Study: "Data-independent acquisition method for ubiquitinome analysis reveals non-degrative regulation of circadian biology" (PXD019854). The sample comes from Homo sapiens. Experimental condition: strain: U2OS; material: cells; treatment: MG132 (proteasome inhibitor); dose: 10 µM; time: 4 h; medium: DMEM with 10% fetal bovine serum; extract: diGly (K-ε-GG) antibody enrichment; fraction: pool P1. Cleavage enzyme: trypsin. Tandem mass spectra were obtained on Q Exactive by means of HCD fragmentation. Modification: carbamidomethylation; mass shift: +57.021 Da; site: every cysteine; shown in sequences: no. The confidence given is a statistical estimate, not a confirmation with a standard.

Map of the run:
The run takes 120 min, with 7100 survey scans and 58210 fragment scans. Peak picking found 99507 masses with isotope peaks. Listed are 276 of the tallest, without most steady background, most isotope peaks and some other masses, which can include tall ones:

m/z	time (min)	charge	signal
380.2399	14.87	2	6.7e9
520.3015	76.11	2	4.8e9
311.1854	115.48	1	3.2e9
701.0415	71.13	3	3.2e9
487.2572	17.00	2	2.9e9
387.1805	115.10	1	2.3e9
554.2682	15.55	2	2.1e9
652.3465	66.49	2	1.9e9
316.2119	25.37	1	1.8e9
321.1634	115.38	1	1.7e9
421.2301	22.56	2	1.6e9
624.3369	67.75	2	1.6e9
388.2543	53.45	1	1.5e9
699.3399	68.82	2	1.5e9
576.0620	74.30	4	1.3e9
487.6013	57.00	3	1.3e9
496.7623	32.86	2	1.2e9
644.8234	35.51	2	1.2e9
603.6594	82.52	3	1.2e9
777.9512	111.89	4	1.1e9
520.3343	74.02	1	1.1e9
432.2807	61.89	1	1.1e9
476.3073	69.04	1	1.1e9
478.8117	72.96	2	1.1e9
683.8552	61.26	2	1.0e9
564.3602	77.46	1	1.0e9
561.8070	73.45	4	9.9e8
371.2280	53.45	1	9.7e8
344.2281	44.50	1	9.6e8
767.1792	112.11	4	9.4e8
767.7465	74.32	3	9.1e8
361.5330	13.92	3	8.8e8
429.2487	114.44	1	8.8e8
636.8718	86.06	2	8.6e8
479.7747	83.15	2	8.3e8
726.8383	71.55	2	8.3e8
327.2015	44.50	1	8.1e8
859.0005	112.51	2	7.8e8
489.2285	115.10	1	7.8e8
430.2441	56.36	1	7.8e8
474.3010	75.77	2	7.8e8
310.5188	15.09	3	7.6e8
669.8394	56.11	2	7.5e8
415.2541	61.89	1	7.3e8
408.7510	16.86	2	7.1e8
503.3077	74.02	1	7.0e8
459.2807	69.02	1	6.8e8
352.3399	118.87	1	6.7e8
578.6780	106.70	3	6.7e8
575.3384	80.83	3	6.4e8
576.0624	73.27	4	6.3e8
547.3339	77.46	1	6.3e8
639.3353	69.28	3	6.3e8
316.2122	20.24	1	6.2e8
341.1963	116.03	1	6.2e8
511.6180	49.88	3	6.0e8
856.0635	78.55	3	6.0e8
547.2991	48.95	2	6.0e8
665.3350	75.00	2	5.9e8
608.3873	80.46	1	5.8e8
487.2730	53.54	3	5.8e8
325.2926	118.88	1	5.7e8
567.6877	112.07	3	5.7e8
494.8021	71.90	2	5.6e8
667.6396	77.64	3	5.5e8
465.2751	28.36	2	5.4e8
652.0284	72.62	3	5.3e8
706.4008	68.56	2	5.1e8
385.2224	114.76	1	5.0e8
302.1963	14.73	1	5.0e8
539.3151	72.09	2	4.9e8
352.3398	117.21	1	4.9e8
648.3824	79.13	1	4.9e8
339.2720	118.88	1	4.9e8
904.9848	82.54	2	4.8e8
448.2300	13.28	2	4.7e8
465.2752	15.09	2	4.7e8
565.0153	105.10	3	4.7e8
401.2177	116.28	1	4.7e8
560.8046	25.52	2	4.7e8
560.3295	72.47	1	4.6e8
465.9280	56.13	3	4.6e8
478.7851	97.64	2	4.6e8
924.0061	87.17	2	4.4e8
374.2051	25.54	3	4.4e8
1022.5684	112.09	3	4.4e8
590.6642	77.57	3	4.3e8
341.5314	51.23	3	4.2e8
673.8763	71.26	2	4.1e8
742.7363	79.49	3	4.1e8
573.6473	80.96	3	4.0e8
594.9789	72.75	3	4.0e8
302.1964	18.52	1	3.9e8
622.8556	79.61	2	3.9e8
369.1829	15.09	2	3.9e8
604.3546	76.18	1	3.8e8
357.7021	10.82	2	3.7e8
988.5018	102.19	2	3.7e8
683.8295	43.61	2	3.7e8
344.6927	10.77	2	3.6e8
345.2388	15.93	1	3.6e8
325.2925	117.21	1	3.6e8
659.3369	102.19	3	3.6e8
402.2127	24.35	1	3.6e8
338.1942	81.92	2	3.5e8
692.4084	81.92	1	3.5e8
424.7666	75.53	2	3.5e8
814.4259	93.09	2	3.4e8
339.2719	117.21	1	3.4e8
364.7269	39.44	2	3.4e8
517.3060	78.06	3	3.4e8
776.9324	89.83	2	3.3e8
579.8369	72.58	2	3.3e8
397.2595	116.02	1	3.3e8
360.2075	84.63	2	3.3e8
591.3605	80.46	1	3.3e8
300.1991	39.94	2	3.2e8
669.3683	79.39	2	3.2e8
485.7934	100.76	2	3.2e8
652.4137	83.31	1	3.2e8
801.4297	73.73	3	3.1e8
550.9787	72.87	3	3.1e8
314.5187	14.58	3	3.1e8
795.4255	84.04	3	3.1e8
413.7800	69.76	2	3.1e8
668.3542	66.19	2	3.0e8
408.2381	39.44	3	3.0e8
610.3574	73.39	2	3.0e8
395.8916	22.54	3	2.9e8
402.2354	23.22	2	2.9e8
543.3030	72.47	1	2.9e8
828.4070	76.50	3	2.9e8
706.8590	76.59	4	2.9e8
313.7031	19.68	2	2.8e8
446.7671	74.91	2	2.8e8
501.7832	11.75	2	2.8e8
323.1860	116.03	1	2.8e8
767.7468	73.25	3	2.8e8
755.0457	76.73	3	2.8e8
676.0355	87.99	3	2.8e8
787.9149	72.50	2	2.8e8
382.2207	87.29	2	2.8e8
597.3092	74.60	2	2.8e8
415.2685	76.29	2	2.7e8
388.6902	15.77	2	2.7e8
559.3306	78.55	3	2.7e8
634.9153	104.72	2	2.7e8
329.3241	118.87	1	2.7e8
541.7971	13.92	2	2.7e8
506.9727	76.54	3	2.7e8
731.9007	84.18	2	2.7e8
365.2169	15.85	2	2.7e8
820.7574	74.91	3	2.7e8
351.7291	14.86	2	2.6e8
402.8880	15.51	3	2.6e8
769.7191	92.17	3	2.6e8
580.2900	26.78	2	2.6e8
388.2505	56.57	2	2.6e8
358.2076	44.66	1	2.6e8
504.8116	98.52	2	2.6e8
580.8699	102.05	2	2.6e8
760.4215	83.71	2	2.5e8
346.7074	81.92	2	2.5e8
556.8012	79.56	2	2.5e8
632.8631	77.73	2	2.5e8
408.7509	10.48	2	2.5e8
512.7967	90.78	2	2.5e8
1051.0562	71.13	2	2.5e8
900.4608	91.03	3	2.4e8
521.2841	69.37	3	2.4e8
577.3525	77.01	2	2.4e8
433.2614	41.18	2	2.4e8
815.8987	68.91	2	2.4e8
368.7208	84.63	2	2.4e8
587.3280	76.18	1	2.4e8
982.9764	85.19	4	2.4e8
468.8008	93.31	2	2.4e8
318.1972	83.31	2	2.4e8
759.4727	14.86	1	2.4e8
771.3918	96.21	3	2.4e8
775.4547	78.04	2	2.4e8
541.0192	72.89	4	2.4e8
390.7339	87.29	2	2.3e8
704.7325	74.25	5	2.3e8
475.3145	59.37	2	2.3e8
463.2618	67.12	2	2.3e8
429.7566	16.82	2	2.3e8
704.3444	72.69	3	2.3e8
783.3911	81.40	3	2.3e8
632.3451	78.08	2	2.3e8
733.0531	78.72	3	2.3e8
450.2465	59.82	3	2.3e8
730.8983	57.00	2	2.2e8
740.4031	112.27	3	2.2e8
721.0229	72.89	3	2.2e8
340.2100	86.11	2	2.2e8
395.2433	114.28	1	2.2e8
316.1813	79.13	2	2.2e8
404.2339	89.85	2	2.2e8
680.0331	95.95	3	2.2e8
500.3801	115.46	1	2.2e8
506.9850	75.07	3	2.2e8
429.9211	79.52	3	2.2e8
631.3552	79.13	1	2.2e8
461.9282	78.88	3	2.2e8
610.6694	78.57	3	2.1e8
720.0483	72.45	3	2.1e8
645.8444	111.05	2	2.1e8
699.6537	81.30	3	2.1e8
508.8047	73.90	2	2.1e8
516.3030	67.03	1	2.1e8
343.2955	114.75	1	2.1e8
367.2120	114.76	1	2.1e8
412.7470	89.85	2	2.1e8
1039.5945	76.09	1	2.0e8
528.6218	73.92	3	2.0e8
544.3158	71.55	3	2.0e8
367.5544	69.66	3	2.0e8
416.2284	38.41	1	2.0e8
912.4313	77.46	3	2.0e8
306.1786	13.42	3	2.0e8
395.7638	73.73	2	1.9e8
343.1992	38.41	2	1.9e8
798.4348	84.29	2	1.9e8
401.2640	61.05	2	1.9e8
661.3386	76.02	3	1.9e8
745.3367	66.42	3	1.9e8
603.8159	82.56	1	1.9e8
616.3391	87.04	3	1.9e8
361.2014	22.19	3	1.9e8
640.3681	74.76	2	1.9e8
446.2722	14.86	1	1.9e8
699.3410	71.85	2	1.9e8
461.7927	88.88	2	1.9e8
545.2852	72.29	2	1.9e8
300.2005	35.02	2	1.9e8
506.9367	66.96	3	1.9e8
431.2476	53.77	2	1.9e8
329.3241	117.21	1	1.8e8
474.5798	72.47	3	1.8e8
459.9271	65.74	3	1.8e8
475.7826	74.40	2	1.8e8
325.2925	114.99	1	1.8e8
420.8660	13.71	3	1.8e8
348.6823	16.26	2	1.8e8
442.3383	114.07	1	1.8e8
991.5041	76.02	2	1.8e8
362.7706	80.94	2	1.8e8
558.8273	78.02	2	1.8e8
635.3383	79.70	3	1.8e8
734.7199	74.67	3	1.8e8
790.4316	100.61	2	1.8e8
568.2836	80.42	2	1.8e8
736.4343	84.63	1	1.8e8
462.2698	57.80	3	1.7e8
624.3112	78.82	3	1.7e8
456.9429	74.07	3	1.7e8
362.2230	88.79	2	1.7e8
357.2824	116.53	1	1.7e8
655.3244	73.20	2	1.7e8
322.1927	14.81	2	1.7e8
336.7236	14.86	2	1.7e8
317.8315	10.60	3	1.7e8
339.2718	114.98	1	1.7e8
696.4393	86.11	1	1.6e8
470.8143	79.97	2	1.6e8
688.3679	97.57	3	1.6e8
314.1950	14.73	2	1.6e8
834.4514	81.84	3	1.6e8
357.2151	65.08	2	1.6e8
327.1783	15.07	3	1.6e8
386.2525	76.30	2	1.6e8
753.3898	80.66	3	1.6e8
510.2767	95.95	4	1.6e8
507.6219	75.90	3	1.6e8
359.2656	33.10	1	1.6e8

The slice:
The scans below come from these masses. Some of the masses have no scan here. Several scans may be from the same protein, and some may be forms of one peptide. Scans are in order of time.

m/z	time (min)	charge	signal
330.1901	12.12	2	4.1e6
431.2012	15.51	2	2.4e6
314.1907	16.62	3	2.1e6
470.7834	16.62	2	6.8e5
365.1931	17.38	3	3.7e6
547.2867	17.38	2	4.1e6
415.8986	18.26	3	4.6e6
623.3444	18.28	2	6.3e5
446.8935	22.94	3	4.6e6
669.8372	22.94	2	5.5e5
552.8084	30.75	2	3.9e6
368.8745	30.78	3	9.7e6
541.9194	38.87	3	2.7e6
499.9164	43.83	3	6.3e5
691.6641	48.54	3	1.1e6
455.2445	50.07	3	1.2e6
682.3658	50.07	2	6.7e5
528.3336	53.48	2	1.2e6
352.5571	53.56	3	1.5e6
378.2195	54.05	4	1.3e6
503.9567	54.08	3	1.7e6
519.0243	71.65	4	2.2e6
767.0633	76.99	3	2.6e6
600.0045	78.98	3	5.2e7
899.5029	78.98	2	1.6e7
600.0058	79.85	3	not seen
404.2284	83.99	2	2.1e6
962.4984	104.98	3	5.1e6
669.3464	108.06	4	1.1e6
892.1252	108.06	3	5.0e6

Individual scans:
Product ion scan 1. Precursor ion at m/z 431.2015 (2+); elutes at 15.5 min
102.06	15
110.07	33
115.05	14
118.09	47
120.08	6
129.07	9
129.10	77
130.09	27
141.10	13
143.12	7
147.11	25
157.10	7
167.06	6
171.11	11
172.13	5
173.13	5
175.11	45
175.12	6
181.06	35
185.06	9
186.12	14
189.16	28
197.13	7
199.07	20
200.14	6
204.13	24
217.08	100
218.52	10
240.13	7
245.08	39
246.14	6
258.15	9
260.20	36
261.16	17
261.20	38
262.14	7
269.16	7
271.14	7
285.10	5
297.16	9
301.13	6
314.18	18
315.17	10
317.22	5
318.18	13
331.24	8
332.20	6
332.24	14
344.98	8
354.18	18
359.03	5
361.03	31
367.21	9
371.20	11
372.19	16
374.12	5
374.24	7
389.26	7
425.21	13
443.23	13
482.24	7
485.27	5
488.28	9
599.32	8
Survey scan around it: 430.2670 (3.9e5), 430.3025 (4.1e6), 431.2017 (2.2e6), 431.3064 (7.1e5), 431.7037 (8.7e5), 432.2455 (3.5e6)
Interpretation: DEEK(+114.04)AGV
Estimated confidence: almost certain
Assignments: 102.06 (immonium E) | 118.09 (y1) | 157.10 (y2-18) | 175.11 (y2) | 217.08 (a2) | 245.08 (b2) | 246.14 (y3) | 371.20 (int. K(+114.04)AG) | 374.12 (b3) | 425.21 (int. EK(+114.04)A-18) | 443.23 (int. EK(+114.04)A) | 488.28 (y4) | 599.32 (y5-18)

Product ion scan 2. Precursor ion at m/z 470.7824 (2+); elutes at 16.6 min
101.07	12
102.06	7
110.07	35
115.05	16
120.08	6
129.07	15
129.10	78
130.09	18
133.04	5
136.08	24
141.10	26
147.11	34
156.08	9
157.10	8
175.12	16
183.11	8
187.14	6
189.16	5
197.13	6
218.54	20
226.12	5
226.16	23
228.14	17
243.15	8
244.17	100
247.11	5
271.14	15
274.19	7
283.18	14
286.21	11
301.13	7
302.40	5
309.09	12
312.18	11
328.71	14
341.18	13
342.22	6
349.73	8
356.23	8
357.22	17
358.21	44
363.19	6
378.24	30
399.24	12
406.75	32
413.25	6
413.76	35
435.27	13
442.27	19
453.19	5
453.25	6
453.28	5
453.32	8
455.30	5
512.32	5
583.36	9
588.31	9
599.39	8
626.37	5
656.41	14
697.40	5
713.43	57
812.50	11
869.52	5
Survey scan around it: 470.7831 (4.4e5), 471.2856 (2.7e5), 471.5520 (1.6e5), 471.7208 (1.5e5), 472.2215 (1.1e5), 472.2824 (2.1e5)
Interpretation: AGVK(+114.04)INPK
Estimated confidence: almost certain
Assignments: 101.07 (a2) | 129.07 (b2) | 129.10 (y1-18) | 130.09 (y1-17) | 147.11 (y1) | 157.10 (int. GV) | 226.16 (y2-18) | 228.14 (b3) | 244.17 (y2) | 283.18 (b5-18^2+) | 341.18 (y3-17) | 342.22 (int. VK(+114.04)) | 356.23 (int. K(+114.04)I) | 357.22 (y5^2+) | 358.21 (y3) | 399.24 (int. GVK(+114.04)) | 406.75 (y6^2+) | 435.27 (y7^2+) | 453.25 (b4-17) | 453.28 (y4-18) | 455.30 (int. VK(+114.04)I) | 512.32 (int. GVK(+114.04)I) | 583.36 (b5) | 697.40 (b6) | 713.43 (y5) | 812.50 (y6) | 869.52 (y7)

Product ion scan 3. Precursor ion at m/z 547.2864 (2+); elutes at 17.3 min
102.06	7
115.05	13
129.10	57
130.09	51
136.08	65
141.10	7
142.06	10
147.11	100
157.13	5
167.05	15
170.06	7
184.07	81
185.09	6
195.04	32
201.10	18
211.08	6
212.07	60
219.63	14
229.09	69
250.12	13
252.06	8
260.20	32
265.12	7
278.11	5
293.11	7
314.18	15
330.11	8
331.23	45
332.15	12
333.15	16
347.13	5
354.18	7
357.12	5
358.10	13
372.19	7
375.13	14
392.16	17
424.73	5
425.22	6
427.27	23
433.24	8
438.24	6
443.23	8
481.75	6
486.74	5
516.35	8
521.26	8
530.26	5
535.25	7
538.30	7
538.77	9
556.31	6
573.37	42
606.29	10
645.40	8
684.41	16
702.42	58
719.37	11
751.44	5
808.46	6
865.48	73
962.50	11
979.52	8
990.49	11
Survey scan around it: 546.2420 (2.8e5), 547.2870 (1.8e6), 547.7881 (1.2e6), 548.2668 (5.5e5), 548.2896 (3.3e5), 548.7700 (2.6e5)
Interpretation: NNYEK(+114.04)ALK
Estimated confidence: almost certain
Assignments: 102.06 (immonium E) | 129.10 (y1-18) | 130.09 (y1-17) | 136.08 (immonium Y) | 147.11 (y1) | 201.10 (a2) | 211.08 (b2-18) | 212.07 (b2-17) | 229.09 (b2) | 250.12 (int. NY-28) | 260.20 (y2) | 265.12 (int. YE-28) | 278.11 (int. NY) | 293.11 (int. YE) | 314.18 (int. K(+114.04)A) | 331.23 (y3) | 354.18 (int. EK(+114.04)-18) | 372.19 (int. EK(+114.04)) | 375.13 (b3-17) | 392.16 (b3) | 424.73 (y6-17^2+) | 425.22 (int. EK(+114.04)A-18) | 427.27 (int. K(+114.04)AL) | 433.24 (y6^2+) | 443.23 (int. EK(+114.04)A) | 481.75 (y7-17^2+) | 535.25 (int. YEK(+114.04)) | 538.77 (parent-17^2+) | 556.31 (int. EK(+114.04)AL) | 573.37 (y4) | 606.29 (int. YEK(+114.04)A) | 684.41 (y5-18) | 702.42 (y5) | 865.48 (y6) | 962.50 (y7-17) | 979.52 (y7)

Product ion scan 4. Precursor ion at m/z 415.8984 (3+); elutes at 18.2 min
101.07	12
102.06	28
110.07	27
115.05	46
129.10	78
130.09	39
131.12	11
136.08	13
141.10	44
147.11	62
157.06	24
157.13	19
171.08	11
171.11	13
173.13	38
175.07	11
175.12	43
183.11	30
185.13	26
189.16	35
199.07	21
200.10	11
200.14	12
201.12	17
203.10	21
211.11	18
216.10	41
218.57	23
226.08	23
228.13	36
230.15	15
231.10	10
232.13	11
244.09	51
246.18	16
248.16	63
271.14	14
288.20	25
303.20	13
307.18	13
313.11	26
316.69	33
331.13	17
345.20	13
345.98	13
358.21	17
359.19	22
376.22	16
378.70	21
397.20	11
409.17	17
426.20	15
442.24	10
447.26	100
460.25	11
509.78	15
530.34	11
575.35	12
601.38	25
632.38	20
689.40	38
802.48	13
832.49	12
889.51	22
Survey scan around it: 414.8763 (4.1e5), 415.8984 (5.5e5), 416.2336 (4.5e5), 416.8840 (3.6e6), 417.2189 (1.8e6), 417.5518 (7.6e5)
Interpretation: INESIK(+114.04)AQTK
Estimated confidence: almost certain
Assignments: 101.07 (immonium Q) | 102.06 (immonium E) | 129.10 (y1-18) | 130.09 (y1-17) | 147.11 (y1) | 200.14 (a2) | 211.11 (b2-17) | 228.13 (b2) | 230.15 (y2-18) | 248.16 (y2) | 313.11 (int. NES-18) | 331.13 (int. NES) | 345.20 (y5^2+) | 358.21 (y3-18) | 359.19 (y3-17) | 376.22 (y3) | 426.20 (b4-18) | 442.24 (int. K(+114.04)AQ) | 447.26 (y4) | 509.78 (y8^2+) | 689.40 (y5) | 802.48 (y6) | 889.51 (y7)

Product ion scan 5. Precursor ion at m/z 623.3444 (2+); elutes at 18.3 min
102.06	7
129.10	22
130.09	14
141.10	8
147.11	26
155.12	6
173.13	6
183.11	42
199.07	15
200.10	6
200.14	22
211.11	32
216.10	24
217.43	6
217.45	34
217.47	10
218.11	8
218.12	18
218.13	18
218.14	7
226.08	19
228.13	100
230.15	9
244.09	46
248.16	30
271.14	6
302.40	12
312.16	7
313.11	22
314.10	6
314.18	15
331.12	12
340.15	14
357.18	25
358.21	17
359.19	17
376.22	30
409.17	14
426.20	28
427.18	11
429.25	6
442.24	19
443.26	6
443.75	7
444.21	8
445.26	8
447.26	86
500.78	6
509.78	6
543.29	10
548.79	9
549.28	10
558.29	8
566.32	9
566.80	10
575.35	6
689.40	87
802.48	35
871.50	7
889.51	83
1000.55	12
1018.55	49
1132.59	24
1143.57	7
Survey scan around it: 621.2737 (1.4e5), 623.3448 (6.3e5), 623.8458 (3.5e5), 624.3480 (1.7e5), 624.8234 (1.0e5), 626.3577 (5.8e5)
The same neutral mass as scan 4, in a different charge state and at about the same time. Recurring here: that scan's y1, y2, y3, y4, y5, y6, y7 and y8^2+.
Interpretation: INESIK(+114.04)AQTK
Estimated confidence: almost certain
Assignments: 102.06 (immonium E) | 129.10 (y1-18) | 130.09 (y1-17) | 147.11 (y1) | 200.10 (int. AQ) | 200.14 (a2) | 211.11 (b2-17) | 216.10 (int. NE-28) | 226.08 (int. NE-18) | 228.13 (b2) | 230.15 (y2-18) | 244.09 (int. NE) | 248.16 (y2) | 313.11 (int. NES-18) | 314.18 (int. K(+114.04)A) | 331.12 (int. NES) | 340.15 (b3-17) | 357.18 (b3) | 358.21 (y3-18) | 359.19 (y3-17) | 376.22 (y3) | 426.20 (b4-18) | 427.18 (b4-17) | 429.25 (y4-18) | 442.24 (int. K(+114.04)AQ) | 443.26 (int. SIK(+114.04)) | 444.21 (b4) | 445.26 (y7^2+) | 447.26 (y4) | 500.78 (y8-18^2+) | 509.78 (y8^2+) | 543.29 (int. K(+114.04)AQT) | 558.29 (y9-17^2+) | 566.80 (y9^2+) | 689.40 (y5) | 802.48 (y6) | 871.50 (y7-18) | 889.51 (y7) | 1000.55 (y8-18) | 1018.55 (y8) | 1132.59 (y9)

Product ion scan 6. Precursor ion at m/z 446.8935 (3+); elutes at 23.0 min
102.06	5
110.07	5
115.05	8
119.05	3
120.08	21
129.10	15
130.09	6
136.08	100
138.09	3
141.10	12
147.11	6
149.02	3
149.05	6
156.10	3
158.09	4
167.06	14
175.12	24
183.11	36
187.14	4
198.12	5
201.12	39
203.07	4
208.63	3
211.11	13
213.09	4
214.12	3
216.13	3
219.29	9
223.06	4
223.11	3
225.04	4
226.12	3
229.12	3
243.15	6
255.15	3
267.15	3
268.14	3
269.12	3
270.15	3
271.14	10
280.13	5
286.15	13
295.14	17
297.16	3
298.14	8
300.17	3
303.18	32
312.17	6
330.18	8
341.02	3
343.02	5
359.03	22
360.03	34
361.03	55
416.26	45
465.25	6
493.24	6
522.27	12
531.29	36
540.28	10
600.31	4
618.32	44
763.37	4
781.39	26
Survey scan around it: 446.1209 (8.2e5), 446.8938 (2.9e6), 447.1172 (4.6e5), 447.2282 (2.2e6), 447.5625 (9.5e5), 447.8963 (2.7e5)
Interpretation: EVSK(+114.04)YSDIQR
Estimated confidence: almost certain
Assignments: 102.06 (a1) | 136.08 (immonium Y) | 158.09 (y1-17) | 175.12 (y1) | 201.12 (a2) | 203.07 (int. SD) | 208.63 (y3^2+) | 211.11 (b2-18) | 229.12 (b2) | 286.15 (y2-17) | 298.14 (b3-18) | 303.18 (y2) | 312.17 (int. SK(+114.04)-18) | 330.18 (int. SK(+114.04)) | 416.26 (y3) | 493.24 (int. SK(+114.04)Y) | 531.29 (y4) | 540.28 (b4-18) | 600.31 (y5-18) | 618.32 (y5) | 763.37 (y6-18) | 781.39 (y6)

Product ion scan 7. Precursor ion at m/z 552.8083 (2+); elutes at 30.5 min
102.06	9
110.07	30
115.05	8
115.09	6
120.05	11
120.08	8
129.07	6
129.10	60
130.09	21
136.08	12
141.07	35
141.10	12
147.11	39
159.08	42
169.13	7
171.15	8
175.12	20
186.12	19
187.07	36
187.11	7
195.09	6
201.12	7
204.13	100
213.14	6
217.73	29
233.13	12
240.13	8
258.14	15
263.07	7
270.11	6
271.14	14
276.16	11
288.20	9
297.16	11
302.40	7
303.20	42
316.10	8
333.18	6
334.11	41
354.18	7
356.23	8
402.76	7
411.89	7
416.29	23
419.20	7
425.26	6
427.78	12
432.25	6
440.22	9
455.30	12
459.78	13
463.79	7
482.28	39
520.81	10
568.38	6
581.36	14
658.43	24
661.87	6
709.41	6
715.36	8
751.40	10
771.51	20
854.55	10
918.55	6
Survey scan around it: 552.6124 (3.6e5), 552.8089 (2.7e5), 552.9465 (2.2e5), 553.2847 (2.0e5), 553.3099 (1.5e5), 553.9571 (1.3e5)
Interpretation: GEM(+15.99)LK(+114.04)IVGK
Estimated confidence: almost certain
Assignments: 102.06 (immonium E) | 129.10 (y1-18) | 130.09 (y1-17) | 147.11 (y1) | 159.08 (a2) | 186.12 (y2-18) | 187.07 (b2) | 187.11 (y2-17) | 204.13 (y2) | 270.11 (b3-64) | 303.20 (y3) | 316.10 (b3-18) | 334.11 (b3) | 356.23 (int. LK(+114.04)) | 416.29 (y4) | 427.78 (y7-64^2+) | 455.30 (int. K(+114.04)IV) | 459.78 (y7^2+) | 520.81 (parent-64^2+) | 568.38 (int. LK(+114.04)IV) | 658.43 (y5) | 771.51 (y6) | 854.55 (y7-64) | 918.55 (y7)

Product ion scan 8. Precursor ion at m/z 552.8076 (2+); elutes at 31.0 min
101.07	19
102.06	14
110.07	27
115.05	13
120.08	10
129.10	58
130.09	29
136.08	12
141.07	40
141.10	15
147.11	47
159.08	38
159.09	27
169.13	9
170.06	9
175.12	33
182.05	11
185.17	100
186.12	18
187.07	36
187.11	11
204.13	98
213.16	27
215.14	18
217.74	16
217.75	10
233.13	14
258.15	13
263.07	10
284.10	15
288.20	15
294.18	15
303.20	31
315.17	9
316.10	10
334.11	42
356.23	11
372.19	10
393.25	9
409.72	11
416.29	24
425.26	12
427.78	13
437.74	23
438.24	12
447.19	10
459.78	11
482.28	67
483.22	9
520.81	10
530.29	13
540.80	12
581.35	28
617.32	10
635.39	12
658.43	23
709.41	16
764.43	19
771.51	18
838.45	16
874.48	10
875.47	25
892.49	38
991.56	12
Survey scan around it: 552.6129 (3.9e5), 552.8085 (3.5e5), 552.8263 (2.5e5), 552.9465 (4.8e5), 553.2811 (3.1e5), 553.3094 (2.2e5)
The same precursor as scan 7. The peaks in common include that scan's b3, y1, y2, y3, y4, y5, y6 and y7^2+.
Interpretation: GEM(+15.99)LK(+114.04)IVGK
Estimated confidence: almost certain
Assignments: 102.06 (immonium E) | 129.10 (y1-18) | 130.09 (y1-17) | 147.11 (y1) | 159.08 (a2) | 186.12 (y2-18) | 187.07 (b2) | 187.11 (y2-17) | 204.13 (y2) | 303.20 (y3) | 316.10 (b3-18) | 334.11 (b3) | 416.29 (y4) | 427.78 (y7-64^2+) | 447.19 (b4) | 459.78 (y7^2+) | 520.81 (parent-64^2+) | 658.43 (y5) | 771.51 (y6)

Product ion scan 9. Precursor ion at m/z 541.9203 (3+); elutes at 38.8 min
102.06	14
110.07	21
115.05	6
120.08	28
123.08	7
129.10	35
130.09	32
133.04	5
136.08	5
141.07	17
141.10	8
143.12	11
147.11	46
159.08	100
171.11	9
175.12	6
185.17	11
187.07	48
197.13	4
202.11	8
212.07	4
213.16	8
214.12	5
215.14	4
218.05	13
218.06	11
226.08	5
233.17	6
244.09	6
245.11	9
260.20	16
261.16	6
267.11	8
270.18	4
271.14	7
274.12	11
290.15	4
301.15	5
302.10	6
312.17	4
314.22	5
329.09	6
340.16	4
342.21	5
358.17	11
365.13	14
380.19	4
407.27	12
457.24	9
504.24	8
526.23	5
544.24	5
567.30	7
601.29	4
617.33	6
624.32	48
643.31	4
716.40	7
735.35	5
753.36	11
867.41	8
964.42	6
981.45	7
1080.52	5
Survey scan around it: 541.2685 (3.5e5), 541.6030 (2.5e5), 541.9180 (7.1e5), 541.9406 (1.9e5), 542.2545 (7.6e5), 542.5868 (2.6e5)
Interpretation: DADK(+114.04)VNNEGCFIK
Estimated confidence: almost certain
Assignments: 102.06 (immonium E) | 120.08 (immonium F) | 129.10 (y1-18) | 130.09 (y1-17) | 133.04 (immonium C(cam)) | 147.11 (y1) | 159.08 (a2) | 187.07 (b2) | 214.12 (int. VN) | 218.06 (int. GC) | 226.08 (int. NE-18) | 244.09 (int. NE) | 260.20 (y2) | 302.10 (b3) | 314.22 (int. K(+114.04)V-28) | 342.21 (int. K(+114.04)V) | 358.17 (int. DK(+114.04)) | 365.13 (int. GCF) | 407.27 (y3) | 457.24 (int. DK(+114.04)V) | 526.23 (b4-18) | 544.24 (b4) | 567.30 (y4) | 624.32 (y5) | 643.31 (b5) | 735.35 (y6-18) | 753.36 (y6) | 867.41 (y7) | 964.42 (y8-17) | 981.45 (y8) | 1080.52 (y9)

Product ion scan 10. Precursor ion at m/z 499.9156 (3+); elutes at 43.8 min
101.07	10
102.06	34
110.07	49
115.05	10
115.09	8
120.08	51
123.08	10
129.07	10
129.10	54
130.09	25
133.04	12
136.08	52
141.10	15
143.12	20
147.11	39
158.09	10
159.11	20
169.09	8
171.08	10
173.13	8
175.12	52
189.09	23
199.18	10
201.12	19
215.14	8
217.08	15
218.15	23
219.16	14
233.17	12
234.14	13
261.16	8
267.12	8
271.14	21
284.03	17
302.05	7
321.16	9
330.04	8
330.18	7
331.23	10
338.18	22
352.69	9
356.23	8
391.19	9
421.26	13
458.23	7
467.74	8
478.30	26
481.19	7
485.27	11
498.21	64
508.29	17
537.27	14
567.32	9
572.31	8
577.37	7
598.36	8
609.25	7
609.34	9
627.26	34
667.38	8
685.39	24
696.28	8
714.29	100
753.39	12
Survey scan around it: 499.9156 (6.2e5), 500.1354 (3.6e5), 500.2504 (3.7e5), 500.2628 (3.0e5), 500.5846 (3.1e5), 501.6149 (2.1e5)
Interpretation: LK(+114.04)ELSVSECYR
Estimated confidence: almost certain
Assignments: 102.06 (immonium E) | 133.04 (immonium C(cam)) | 136.08 (immonium Y) | 158.09 (y1-17) | 175.12 (y1) | 321.16 (y2-17) | 338.18 (y2) | 356.23 (b2) | 481.19 (y3-17) | 485.27 (b3) | 498.21 (y3) | 572.31 (int. K(+114.04)ELS) | 598.36 (b4) | 609.25 (y4-18) | 627.26 (y4) | 667.38 (b5-18) | 685.39 (b5) | 696.28 (y5-18) | 714.29 (y5)

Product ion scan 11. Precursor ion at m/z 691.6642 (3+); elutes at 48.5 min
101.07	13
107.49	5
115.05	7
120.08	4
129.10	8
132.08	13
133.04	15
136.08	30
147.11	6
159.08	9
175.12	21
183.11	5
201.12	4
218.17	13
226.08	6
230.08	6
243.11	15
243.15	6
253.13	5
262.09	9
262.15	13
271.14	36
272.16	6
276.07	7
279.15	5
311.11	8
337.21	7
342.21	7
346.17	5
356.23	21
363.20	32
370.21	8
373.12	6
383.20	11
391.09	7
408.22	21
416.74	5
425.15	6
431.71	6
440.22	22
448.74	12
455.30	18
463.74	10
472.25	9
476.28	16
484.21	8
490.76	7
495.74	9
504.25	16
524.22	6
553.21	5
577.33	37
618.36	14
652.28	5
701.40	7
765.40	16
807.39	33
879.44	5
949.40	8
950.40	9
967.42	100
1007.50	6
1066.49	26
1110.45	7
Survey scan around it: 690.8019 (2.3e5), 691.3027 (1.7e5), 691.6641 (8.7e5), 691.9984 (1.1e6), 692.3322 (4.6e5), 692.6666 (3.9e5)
Interpretation: LK(+114.04)VYM(+15.99)NQVCDDTITSR
Estimated confidence: almost certain
Assignments: 101.07 (immonium Q) | 133.04 (immonium C(cam)) | 136.08 (immonium Y) | 175.12 (y1) | 243.11 (int. NQ) | 262.09 (int. M(+15.99)N) | 262.15 (y2) | 276.07 (int. CD) | 311.11 (int. YM(+15.99)) | 342.21 (int. K(+114.04)V) | 346.17 (y3-17) | 356.23 (b2) | 363.20 (y3) | 383.20 (b5^2+) | 391.09 (int. CDD) | 425.15 (int. YM(+15.99)N) | 431.71 (b6-17^2+) | 440.22 (b6^2+) | 455.30 (b3) | 476.28 (y4) | 484.21 (y8^2+) | 495.74 (b7-17^2+) | 504.25 (b7^2+) | 524.22 (int. VYM(+15.99)N) | 553.21 (int. YM(+15.99)NQ) | 577.33 (y5) | 618.36 (b4) | 701.40 (b5-64) | 765.40 (b5) | 807.39 (y7) | 879.44 (b6) | 949.40 (y8-18) | 950.40 (y8-17) | 967.42 (y8) | 1007.50 (b7) | 1066.49 (y9)

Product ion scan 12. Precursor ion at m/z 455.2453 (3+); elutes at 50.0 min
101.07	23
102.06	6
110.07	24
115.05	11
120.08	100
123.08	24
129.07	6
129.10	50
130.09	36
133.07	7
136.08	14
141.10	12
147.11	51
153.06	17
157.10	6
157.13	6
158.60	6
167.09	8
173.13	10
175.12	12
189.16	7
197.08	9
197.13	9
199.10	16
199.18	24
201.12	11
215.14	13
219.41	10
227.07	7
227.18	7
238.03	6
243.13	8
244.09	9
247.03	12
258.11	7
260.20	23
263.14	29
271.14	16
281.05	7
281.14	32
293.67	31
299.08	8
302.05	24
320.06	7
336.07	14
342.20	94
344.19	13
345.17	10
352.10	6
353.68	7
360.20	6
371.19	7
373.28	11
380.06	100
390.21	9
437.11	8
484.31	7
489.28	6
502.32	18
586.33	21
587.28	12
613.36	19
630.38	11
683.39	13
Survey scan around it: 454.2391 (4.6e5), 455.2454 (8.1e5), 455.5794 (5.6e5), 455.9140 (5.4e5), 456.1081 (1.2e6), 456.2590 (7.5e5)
Interpretation: TK(+114.04)QDFQELIK
Estimated confidence: almost certain
Assignments: 101.07 (immonium Q) | 102.06 (immonium E) | 120.08 (immonium F) | 129.10 (y1-18) | 130.09 (y1-17) | 147.11 (y1) | 260.20 (y2) | 344.19 (b2) | 371.19 (int. QEL) | 373.28 (y3) | 484.31 (y4-18) | 502.32 (y4) | 587.28 (b4) | 613.36 (y5-17) | 630.38 (y5)

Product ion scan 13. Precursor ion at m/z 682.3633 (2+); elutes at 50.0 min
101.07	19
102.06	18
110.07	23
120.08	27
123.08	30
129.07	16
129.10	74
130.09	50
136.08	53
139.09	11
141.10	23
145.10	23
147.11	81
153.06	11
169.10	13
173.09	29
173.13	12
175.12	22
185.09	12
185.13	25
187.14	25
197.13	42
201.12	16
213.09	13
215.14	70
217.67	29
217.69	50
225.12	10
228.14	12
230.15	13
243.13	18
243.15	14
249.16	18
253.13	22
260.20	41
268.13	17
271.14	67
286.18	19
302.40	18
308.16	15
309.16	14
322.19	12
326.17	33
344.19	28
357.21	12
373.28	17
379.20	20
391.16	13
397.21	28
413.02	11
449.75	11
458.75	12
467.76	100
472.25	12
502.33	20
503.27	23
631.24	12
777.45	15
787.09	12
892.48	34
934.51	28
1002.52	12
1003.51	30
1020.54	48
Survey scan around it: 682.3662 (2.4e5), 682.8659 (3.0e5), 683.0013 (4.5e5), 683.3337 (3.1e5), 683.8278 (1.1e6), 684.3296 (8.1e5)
Same neutral mass as scan 12, in a different charge state and at about the same time. Shared peaks include scan 12's b2, y1, y2, y3 and y4.
Interpretation: TK(+114.04)QDFQELIK
Estimated confidence: almost certain
Assignments: 101.07 (immonium Q) | 102.06 (immonium E) | 120.08 (immonium F) | 129.10 (y1-18) | 130.09 (y1-17) | 147.11 (y1) | 260.20 (y2) | 344.19 (b2) | 373.28 (y3) | 391.16 (int. QDF) | 472.25 (b3) | 502.33 (y4) | 777.45 (y6) | 892.48 (y7) | 1002.52 (y8-18) | 1003.51 (y8-17) | 1020.54 (y8)

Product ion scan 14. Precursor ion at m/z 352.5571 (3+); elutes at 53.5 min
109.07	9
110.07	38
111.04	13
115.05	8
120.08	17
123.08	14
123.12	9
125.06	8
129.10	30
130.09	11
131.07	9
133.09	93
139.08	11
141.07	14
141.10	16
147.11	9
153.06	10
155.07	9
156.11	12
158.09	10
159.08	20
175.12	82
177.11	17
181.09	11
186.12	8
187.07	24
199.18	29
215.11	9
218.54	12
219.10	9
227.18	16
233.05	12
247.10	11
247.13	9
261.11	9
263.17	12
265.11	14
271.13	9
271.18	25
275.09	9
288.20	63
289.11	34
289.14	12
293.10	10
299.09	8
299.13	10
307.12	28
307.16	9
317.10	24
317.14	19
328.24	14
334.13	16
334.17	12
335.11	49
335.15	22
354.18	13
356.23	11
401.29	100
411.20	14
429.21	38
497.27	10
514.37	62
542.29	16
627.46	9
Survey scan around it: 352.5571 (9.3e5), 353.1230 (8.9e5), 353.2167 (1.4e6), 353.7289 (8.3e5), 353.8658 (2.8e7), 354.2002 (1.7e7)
Interpretation: GEK(+114.04)ILILR
Estimated confidence: almost certain
Assignments: 158.09 (y1-17) | 159.08 (a2) | 175.12 (y1) | 187.07 (b2) | 215.11 (b3^2+) | 271.18 (y2-17) | 288.20 (y2) | 401.29 (y3) | 411.20 (b3-18) | 429.21 (b3) | 514.37 (y4) | 542.29 (b4) | 627.46 (y5)

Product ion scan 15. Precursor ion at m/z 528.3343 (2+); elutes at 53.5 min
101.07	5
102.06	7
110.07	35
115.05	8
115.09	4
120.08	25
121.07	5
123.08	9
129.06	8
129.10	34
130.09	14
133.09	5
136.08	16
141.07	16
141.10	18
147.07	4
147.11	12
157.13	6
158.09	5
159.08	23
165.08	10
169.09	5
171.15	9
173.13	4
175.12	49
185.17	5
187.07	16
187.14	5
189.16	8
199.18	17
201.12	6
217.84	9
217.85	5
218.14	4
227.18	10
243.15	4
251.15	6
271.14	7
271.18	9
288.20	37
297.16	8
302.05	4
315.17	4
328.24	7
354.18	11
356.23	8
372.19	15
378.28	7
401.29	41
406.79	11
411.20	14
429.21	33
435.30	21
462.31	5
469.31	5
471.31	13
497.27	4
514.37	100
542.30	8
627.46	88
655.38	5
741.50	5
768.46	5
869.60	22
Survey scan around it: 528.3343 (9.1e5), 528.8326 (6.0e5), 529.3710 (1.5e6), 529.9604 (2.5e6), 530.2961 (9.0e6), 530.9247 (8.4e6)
The same neutral mass as scan 14, in a different charge state and at about the same time. The peaks in common include that scan's b2, b3, b4, y1, y2, y3, y4 and y5.
Interpretation: GEK(+114.04)ILILR
Estimated confidence: almost certain
Assignments: 102.06 (immonium E) | 158.09 (y1-17) | 159.08 (a2) | 175.12 (y1) | 187.07 (b2) | 199.18 (int. IL-28) | 227.18 (int. IL) | 271.18 (y2-17) | 288.20 (y2) | 328.24 (int. K(+114.04)I-28) | 354.18 (int. EK(+114.04)-18) | 356.23 (int. K(+114.04)I) | 372.19 (int. EK(+114.04)) | 401.29 (y3) | 411.20 (b3-18) | 429.21 (b3) | 435.30 (y6^2+) | 469.31 (int. K(+114.04)IL) | 514.37 (y4) | 542.30 (b4) | 627.46 (y5) | 655.38 (b5) | 768.46 (b6) | 869.60 (y6)

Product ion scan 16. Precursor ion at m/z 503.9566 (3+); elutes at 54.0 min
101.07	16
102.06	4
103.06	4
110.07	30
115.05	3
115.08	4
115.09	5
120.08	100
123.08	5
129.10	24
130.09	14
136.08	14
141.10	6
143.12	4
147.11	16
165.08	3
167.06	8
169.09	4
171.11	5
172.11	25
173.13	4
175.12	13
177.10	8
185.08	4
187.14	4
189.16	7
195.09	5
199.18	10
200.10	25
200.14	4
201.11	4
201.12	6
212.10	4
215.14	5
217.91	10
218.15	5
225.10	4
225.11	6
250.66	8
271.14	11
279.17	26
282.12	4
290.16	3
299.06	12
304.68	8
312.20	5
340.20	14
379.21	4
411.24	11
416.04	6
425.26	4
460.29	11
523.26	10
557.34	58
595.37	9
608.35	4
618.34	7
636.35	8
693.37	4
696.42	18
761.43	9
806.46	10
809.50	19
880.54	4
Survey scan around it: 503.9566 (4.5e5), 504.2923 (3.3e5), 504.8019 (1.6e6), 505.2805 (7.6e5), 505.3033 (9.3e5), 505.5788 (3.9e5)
Interpretation: LQHGSILGFPK(+114.04)AK
Estimated confidence: almost certain
Assignments: 101.07 (immonium Q) | 110.07 (immonium H) | 120.08 (immonium F) | 129.10 (y1-18) | 130.09 (y1-17) | 143.12 (int. LG-28) | 147.11 (y1) | 171.11 (int. LG) | 195.09 (int. HG) | 200.14 (y2-18) | 201.12 (y2-17) | 218.15 (y2) | 279.17 (y4^2+) | 282.12 (int. HGS) | 312.20 (int. PK(+114.04)-28) | 340.20 (int. PK(+114.04)) | 379.21 (b3) | 411.24 (int. PK(+114.04)A) | 460.29 (y3) | 523.26 (b5) | 557.34 (y4) | 608.35 (a6) | 618.34 (b6-18) | 636.35 (b6) | 761.43 (y6) | 806.46 (b8)

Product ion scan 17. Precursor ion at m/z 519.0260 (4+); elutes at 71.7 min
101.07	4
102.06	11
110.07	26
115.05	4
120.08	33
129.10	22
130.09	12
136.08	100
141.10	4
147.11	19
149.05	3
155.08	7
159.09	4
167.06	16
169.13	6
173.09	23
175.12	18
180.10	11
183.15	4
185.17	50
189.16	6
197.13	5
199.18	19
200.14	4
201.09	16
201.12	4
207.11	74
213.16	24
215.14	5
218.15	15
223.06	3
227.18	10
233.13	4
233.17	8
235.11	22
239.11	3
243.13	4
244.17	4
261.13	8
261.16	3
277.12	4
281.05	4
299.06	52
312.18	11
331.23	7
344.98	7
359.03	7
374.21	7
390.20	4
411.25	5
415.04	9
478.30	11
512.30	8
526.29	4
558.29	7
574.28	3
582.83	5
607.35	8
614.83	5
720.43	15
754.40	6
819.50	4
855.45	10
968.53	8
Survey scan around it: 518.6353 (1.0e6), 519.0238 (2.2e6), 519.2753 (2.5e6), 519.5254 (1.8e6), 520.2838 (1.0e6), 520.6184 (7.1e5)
Interpretation: AYAETSK(+114.04)M(+15.99)K(+114.04)VLEFLAK
Estimated confidence: more likely than not
Assignments: 102.06 (immonium E) | 120.08 (immonium F) | 129.10 (y1-18) | 130.09 (y1-17) | 136.08 (immonium Y) | 147.11 (y1) | 200.14 (y2-18) | 201.12 (y2-17) | 207.11 (a2) | 218.15 (y2) | 235.11 (b2) | 331.23 (y3) | 390.20 (int. LEF) | 478.30 (y4) | 607.35 (y5) | 720.43 (y6) | 819.50 (y7)

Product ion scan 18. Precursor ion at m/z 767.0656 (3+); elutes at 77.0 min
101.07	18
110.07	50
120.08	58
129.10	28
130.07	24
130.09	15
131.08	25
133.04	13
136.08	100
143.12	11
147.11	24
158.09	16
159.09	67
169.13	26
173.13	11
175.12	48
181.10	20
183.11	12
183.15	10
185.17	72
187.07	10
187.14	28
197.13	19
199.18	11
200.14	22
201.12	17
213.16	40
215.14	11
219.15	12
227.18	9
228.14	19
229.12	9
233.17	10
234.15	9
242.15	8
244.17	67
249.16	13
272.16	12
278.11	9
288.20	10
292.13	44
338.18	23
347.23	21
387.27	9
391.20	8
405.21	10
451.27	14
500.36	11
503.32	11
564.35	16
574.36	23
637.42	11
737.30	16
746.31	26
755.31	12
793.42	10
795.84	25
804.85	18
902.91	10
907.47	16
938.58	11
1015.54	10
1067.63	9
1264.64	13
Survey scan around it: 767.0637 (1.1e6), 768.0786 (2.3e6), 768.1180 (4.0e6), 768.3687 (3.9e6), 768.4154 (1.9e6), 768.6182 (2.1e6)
Interpretation: VLYQVEGFVDK(+114.04)NNDLLYR
Estimated confidence: highly likely
Assignments: 101.07 (immonium Q) | 120.08 (immonium F) | 136.08 (immonium Y) | 158.09 (y1-17) | 175.12 (y1) | 185.17 (a2) | 213.16 (b2) | 338.18 (y2) | 391.20 (int. YQV) | 405.21 (int. LYQ) | 451.27 (y3) | 564.35 (y4) | 793.42 (y6) | 907.47 (y7) | 1264.64 (y9)

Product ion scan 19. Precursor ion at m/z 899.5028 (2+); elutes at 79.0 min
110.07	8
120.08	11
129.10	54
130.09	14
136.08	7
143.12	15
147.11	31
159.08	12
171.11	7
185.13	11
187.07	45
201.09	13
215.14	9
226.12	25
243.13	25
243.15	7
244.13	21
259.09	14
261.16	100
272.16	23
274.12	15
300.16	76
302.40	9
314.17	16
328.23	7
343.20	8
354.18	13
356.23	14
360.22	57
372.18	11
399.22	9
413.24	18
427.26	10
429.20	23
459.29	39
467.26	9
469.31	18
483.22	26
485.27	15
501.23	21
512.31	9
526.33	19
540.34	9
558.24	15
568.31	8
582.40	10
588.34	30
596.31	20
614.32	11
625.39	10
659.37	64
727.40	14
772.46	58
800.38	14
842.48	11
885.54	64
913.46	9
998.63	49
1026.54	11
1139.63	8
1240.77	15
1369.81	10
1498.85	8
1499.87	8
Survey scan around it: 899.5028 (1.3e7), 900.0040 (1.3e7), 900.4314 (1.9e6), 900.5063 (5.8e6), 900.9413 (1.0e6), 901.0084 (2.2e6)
Interpretation: DAIEEK(+114.04)IIIAEVVNK
Estimated confidence: almost certain
Assignments: 129.10 (y1-18) | 130.09 (y1-17) | 147.11 (y1) | 159.08 (a2) | 185.13 (int. AI) | 187.07 (b2) | 201.09 (int. AE) | 215.14 (int. IE-28) | 243.13 (int. IE) | 243.15 (y2-18) | 244.13 (y2-17) | 259.09 (int. EE) | 261.16 (y2) | 272.16 (a3) | 300.16 (b3) | 314.17 (int. AIE) | 328.23 (int. K(+114.04)I-28) | 343.20 (y3-17) | 356.23 (int. K(+114.04)I) | 360.22 (y3) | 399.22 (int. AEVV) | 413.24 (int. IAEV) | 427.26 (int. IIAE) | 429.20 (b4) | 459.29 (y4) | 467.26 (int. EK(+114.04)I-18) | 469.31 (int. K(+114.04)II) | 483.22 (int. EEK(+114.04)-18) | 485.27 (int. EK(+114.04)I) | 501.23 (int. EEK(+114.04)) | 558.24 (b5) | 582.40 (int. K(+114.04)III) | 588.34 (y5) | 614.32 (int. IEEK(+114.04)) | 659.37 (y6) | 772.46 (y7) | 800.38 (b6) | 885.54 (y8) | 913.46 (b7) | 998.63 (y9) | 1026.54 (b8) | 1139.63 (b9) | 1240.77 (y10) | 1369.81 (y11) | 1498.85 (y12)

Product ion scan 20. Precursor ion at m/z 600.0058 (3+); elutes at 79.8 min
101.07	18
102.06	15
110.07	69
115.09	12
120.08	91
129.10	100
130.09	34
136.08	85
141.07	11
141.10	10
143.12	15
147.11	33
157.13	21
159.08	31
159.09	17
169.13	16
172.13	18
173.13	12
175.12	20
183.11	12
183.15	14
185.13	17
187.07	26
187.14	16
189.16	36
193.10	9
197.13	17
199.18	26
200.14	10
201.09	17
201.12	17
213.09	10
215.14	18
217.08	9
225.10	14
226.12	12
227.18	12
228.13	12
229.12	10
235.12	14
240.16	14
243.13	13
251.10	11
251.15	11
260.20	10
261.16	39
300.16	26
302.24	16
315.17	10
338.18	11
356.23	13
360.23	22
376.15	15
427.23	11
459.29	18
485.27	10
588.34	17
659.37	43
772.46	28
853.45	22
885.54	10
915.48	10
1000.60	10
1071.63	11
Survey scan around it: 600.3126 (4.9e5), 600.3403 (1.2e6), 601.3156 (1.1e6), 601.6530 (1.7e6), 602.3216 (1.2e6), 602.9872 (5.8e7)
The same neutral mass as scan 19, at another charge. Shared peaks include that scan's y1, y2, y3, y4, y5, y6, y7 and y8.
Interpretation: DAIEEK(+114.04)IIIAEVVNK
Estimated confidence: almost certain
Assignments: 102.06 (immonium E) | 129.10 (y1-18) | 130.09 (y1-17) | 147.11 (y1) | 159.08 (a2) | 187.07 (b2) | 261.16 (y2) | 300.16 (b3) | 360.23 (y3) | 459.29 (y4) | 485.27 (int. EK(+114.04)I) | 588.34 (y5) | 659.37 (y6) | 772.46 (y7) | 885.54 (y8)

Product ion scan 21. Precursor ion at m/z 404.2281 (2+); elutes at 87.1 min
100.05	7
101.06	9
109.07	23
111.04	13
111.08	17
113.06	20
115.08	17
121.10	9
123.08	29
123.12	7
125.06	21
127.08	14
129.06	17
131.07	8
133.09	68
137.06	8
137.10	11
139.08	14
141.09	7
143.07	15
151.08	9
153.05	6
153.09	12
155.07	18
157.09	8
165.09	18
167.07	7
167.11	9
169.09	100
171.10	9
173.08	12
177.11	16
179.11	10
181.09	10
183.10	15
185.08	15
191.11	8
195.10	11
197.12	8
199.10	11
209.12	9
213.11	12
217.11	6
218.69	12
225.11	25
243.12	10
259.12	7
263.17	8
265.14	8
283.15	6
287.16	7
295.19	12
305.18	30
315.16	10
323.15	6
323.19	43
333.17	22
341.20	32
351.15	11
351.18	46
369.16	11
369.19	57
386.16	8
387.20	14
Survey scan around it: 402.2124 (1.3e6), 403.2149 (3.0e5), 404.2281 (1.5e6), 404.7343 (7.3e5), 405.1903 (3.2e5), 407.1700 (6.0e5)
Interpretation: no confident match

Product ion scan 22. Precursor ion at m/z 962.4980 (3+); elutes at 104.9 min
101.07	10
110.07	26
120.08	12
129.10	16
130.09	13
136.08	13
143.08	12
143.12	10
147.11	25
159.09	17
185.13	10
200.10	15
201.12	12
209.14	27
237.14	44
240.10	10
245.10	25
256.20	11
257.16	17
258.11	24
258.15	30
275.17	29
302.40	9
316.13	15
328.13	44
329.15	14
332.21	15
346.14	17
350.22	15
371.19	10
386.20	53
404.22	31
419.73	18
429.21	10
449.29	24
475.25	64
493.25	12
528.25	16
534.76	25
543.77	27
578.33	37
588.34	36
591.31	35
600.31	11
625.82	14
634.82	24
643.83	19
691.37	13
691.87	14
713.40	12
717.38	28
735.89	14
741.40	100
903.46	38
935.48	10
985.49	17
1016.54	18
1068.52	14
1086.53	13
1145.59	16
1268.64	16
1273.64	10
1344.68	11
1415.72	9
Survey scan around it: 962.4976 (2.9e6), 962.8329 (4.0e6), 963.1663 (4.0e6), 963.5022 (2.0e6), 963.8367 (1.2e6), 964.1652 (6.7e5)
Interpretation: HVLVEYPM(+15.99)TLSLAAAQELWELAEQK
Estimated confidence: almost certain
Assignments: 101.07 (immonium Q) | 110.07 (immonium H) | 129.10 (y1-18) | 130.09 (y1-17) | 136.08 (immonium Y) | 143.08 (int. AA) | 147.11 (y1) | 159.09 (immonium W) | 185.13 (int. LA) | 200.10 (int. AQ) | 201.12 (int. LS) | 209.14 (a2) | 237.14 (b2) | 240.10 (int. QE-18) | 245.10 (int. PM(+15.99)) | 257.16 (y2-18) | 258.11 (int. QE) | 258.15 (y2-17) | 275.17 (y2) | 316.13 (int. WE) | 328.13 (int. PM(+15.99)T-18) | 329.15 (int. AQE) | 332.21 (b3-18) | 346.14 (int. PM(+15.99)T) | 350.22 (b3) | 371.19 (int. QEL) | 386.20 (y3-18) | 404.22 (y3) | 419.73 (b7^2+) | 429.21 (int. ELW) | 449.29 (b4) | 475.25 (y4) | 493.25 (b8^2+) | 534.76 (b9-18^2+) | 543.77 (b9^2+) | 578.33 (b5) | 588.34 (y5) | 591.31 (b10-18^2+) | 600.31 (b10^2+) | 634.82 (b11-18^2+) | 643.83 (b11^2+) | 691.37 (b12-18^2+) | 691.87 (b12-18^2+ 13C) | 713.40 (a6) | 717.38 (y6) | 735.89 (b13^2+) | 741.40 (b6) | 903.46 (y7) | 935.48 (b17^2+) | 985.49 (b8) | 1016.54 (y8) | 1068.52 (b9-18) | 1086.53 (b9) | 1145.59 (y9) | 1268.64 (y22^2+) | 1273.64 (y10) | 1344.68 (y11) | 1415.72 (y12)

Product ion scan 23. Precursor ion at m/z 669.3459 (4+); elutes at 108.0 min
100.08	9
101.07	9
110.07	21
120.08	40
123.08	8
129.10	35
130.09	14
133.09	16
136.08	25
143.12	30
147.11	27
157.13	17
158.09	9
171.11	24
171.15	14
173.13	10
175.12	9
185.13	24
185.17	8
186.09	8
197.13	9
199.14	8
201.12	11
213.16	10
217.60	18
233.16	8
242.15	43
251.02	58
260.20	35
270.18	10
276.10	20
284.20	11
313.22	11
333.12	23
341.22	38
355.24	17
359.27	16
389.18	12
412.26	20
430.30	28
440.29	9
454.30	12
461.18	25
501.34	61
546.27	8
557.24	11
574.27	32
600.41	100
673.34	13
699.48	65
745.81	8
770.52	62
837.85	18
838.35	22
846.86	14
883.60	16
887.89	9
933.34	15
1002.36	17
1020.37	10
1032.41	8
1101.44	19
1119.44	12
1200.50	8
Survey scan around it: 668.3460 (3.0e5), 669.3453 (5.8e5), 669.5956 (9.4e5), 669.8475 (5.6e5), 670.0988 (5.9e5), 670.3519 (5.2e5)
Interpretation: NAM(+15.99)QIVGFM(+15.99)DHEAESVLAVVAAVLK
Estimated confidence: almost certain
Assignments: 101.07 (immonium Q) | 110.07 (immonium H) | 120.08 (immonium F) | 129.10 (y1-18) | 130.09 (y1-17) | 143.12 (int. AV-28) | 147.11 (y1) | 157.13 (int. LA-28) | 158.09 (a2) | 171.11 (int. AV) | 171.15 (int. VV-28) | 185.13 (int. LA) | 185.17 (int. IV-28) | 186.09 (b2) | 199.14 (int. VV) | 213.16 (int. IV) | 242.15 (int. QI) | 260.20 (y2) | 270.18 (int. IVG) | 276.10 (int. M(+15.99)Q) | 284.20 (int. VLA) | 333.12 (b3) | 341.22 (int. QIV) | 355.24 (int. AAVL) | 359.27 (y3) | 389.18 (int. M(+15.99)QI) | 430.30 (y4) | 461.18 (b4) | 501.34 (y5) | 546.27 (a5) | 557.24 (b5-17) | 574.27 (b5) | 600.41 (y6) | 673.34 (b6) | 699.48 (y7) | 770.52 (y8) | 837.85 (b15-18^2+) | 838.35 (b15-17^2+) | 846.86 (b15^2+) | 883.60 (y9)

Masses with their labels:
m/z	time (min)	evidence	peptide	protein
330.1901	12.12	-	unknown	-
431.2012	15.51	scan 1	DEEK(+114.04)AGV	MAGEB2
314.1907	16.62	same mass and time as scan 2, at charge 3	AGVK(+114.04)INPK	GLUD2 (or a close relative)
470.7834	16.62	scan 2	AGVK(+114.04)INPK	GLUD2 (or a close relative)
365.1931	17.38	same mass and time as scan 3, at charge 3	NNYEK(+114.04)ALK	TSPAN6
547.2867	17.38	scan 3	NNYEK(+114.04)ALK	TSPAN6
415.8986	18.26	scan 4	INESIK(+114.04)AQTK	MYO1B
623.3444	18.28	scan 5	INESIK(+114.04)AQTK	MYO1B
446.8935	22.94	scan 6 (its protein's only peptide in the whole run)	EVSK(+114.04)YSDIQR	PDGFRA (rests on one peptide)
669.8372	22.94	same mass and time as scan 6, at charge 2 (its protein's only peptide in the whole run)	EVSK(+114.04)YSDIQR	PDGFRA (rests on one peptide)
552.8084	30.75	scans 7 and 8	GEM(+15.99)LK(+114.04)IVGK	MAGEB2
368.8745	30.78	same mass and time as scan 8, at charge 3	GEM(+15.99)LK(+114.04)IVGK	MAGEB2
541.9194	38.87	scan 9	DADK(+114.04)VNNEGCFIK	TSPAN6
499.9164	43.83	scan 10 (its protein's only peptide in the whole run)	LK(+114.04)ELSVSECYR	FBXL13 (rests on one peptide)
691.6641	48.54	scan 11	LK(+114.04)VYM(+15.99)NQVCDDTITSR	ARMCX3
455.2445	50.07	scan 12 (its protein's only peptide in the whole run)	TK(+114.04)QDFQELIK	VPS33B (rests on one peptide)
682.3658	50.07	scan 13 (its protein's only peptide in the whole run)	TK(+114.04)QDFQELIK	VPS33B (rests on one peptide)
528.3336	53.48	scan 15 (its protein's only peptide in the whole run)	GEK(+114.04)ILILR	PRMT2 (rests on one peptide)
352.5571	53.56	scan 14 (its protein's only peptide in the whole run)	GEK(+114.04)ILILR	PRMT2 (rests on one peptide)
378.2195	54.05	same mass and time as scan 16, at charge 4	LQHGSILGFPK(+114.04)AK	GLUD2 (or a close relative)
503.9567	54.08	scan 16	LQHGSILGFPK(+114.04)AK	GLUD2 (or a close relative)
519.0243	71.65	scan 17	AYAETSK(+114.04)M(+15.99)K(+114.04)VLEFLAK (uncertain)	MAGEB2, if the peptide is right
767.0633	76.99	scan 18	VLYQVEGFVDK(+114.04)NNDLLYR	MYO1B
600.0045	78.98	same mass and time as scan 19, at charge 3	DAIEEK(+114.04)IIIAEVVNK	MYO1B
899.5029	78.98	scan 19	DAIEEK(+114.04)IIIAEVVNK	MYO1B
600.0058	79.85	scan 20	DAIEEK(+114.04)IIIAEVVNK	MYO1B
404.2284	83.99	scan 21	unknown	-
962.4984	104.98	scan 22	HVLVEYPM(+15.99)TLSLAAAQELWELAEQK	BLVRA
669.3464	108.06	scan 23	NAM(+15.99)QIVGFM(+15.99)DHEAESVLAVVAAVLK	MYO1B
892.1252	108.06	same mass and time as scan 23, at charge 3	NAM(+15.99)QIVGFM(+15.99)DHEAESVLAVVAAVLK	MYO1B

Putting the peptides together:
- Scans 1, 7 and 8: 2 peptides of Melanoma-associated antigen B2 (MAGEB2, O15479). These scans cover residues 135-143 and 313-319 of its 319 residues. Scan 17 may belong here too.
- Scans 2 and 16: 2 peptides of Glutamate dehydrogenase 2, mitochondrial (GLUD2, P49448). These scans cover residues 184-191 and 353-365 of its 558 residues. Each could also come from a close relative.
- Scans 3 and 9: 2 peptides of Tetraspanin-6 (TSPAN6, O43657). These scans cover residues 124-131 and 188-200 of its 245 residues.
- Scans 4, 5, 18, 19, 20 and 23: 4 peptides of Unconventional myosin-Ib (MYO1B, O43795). These scans cover residues 256-280, 368-377, 519-536 and 981-995 of its 1136 residues.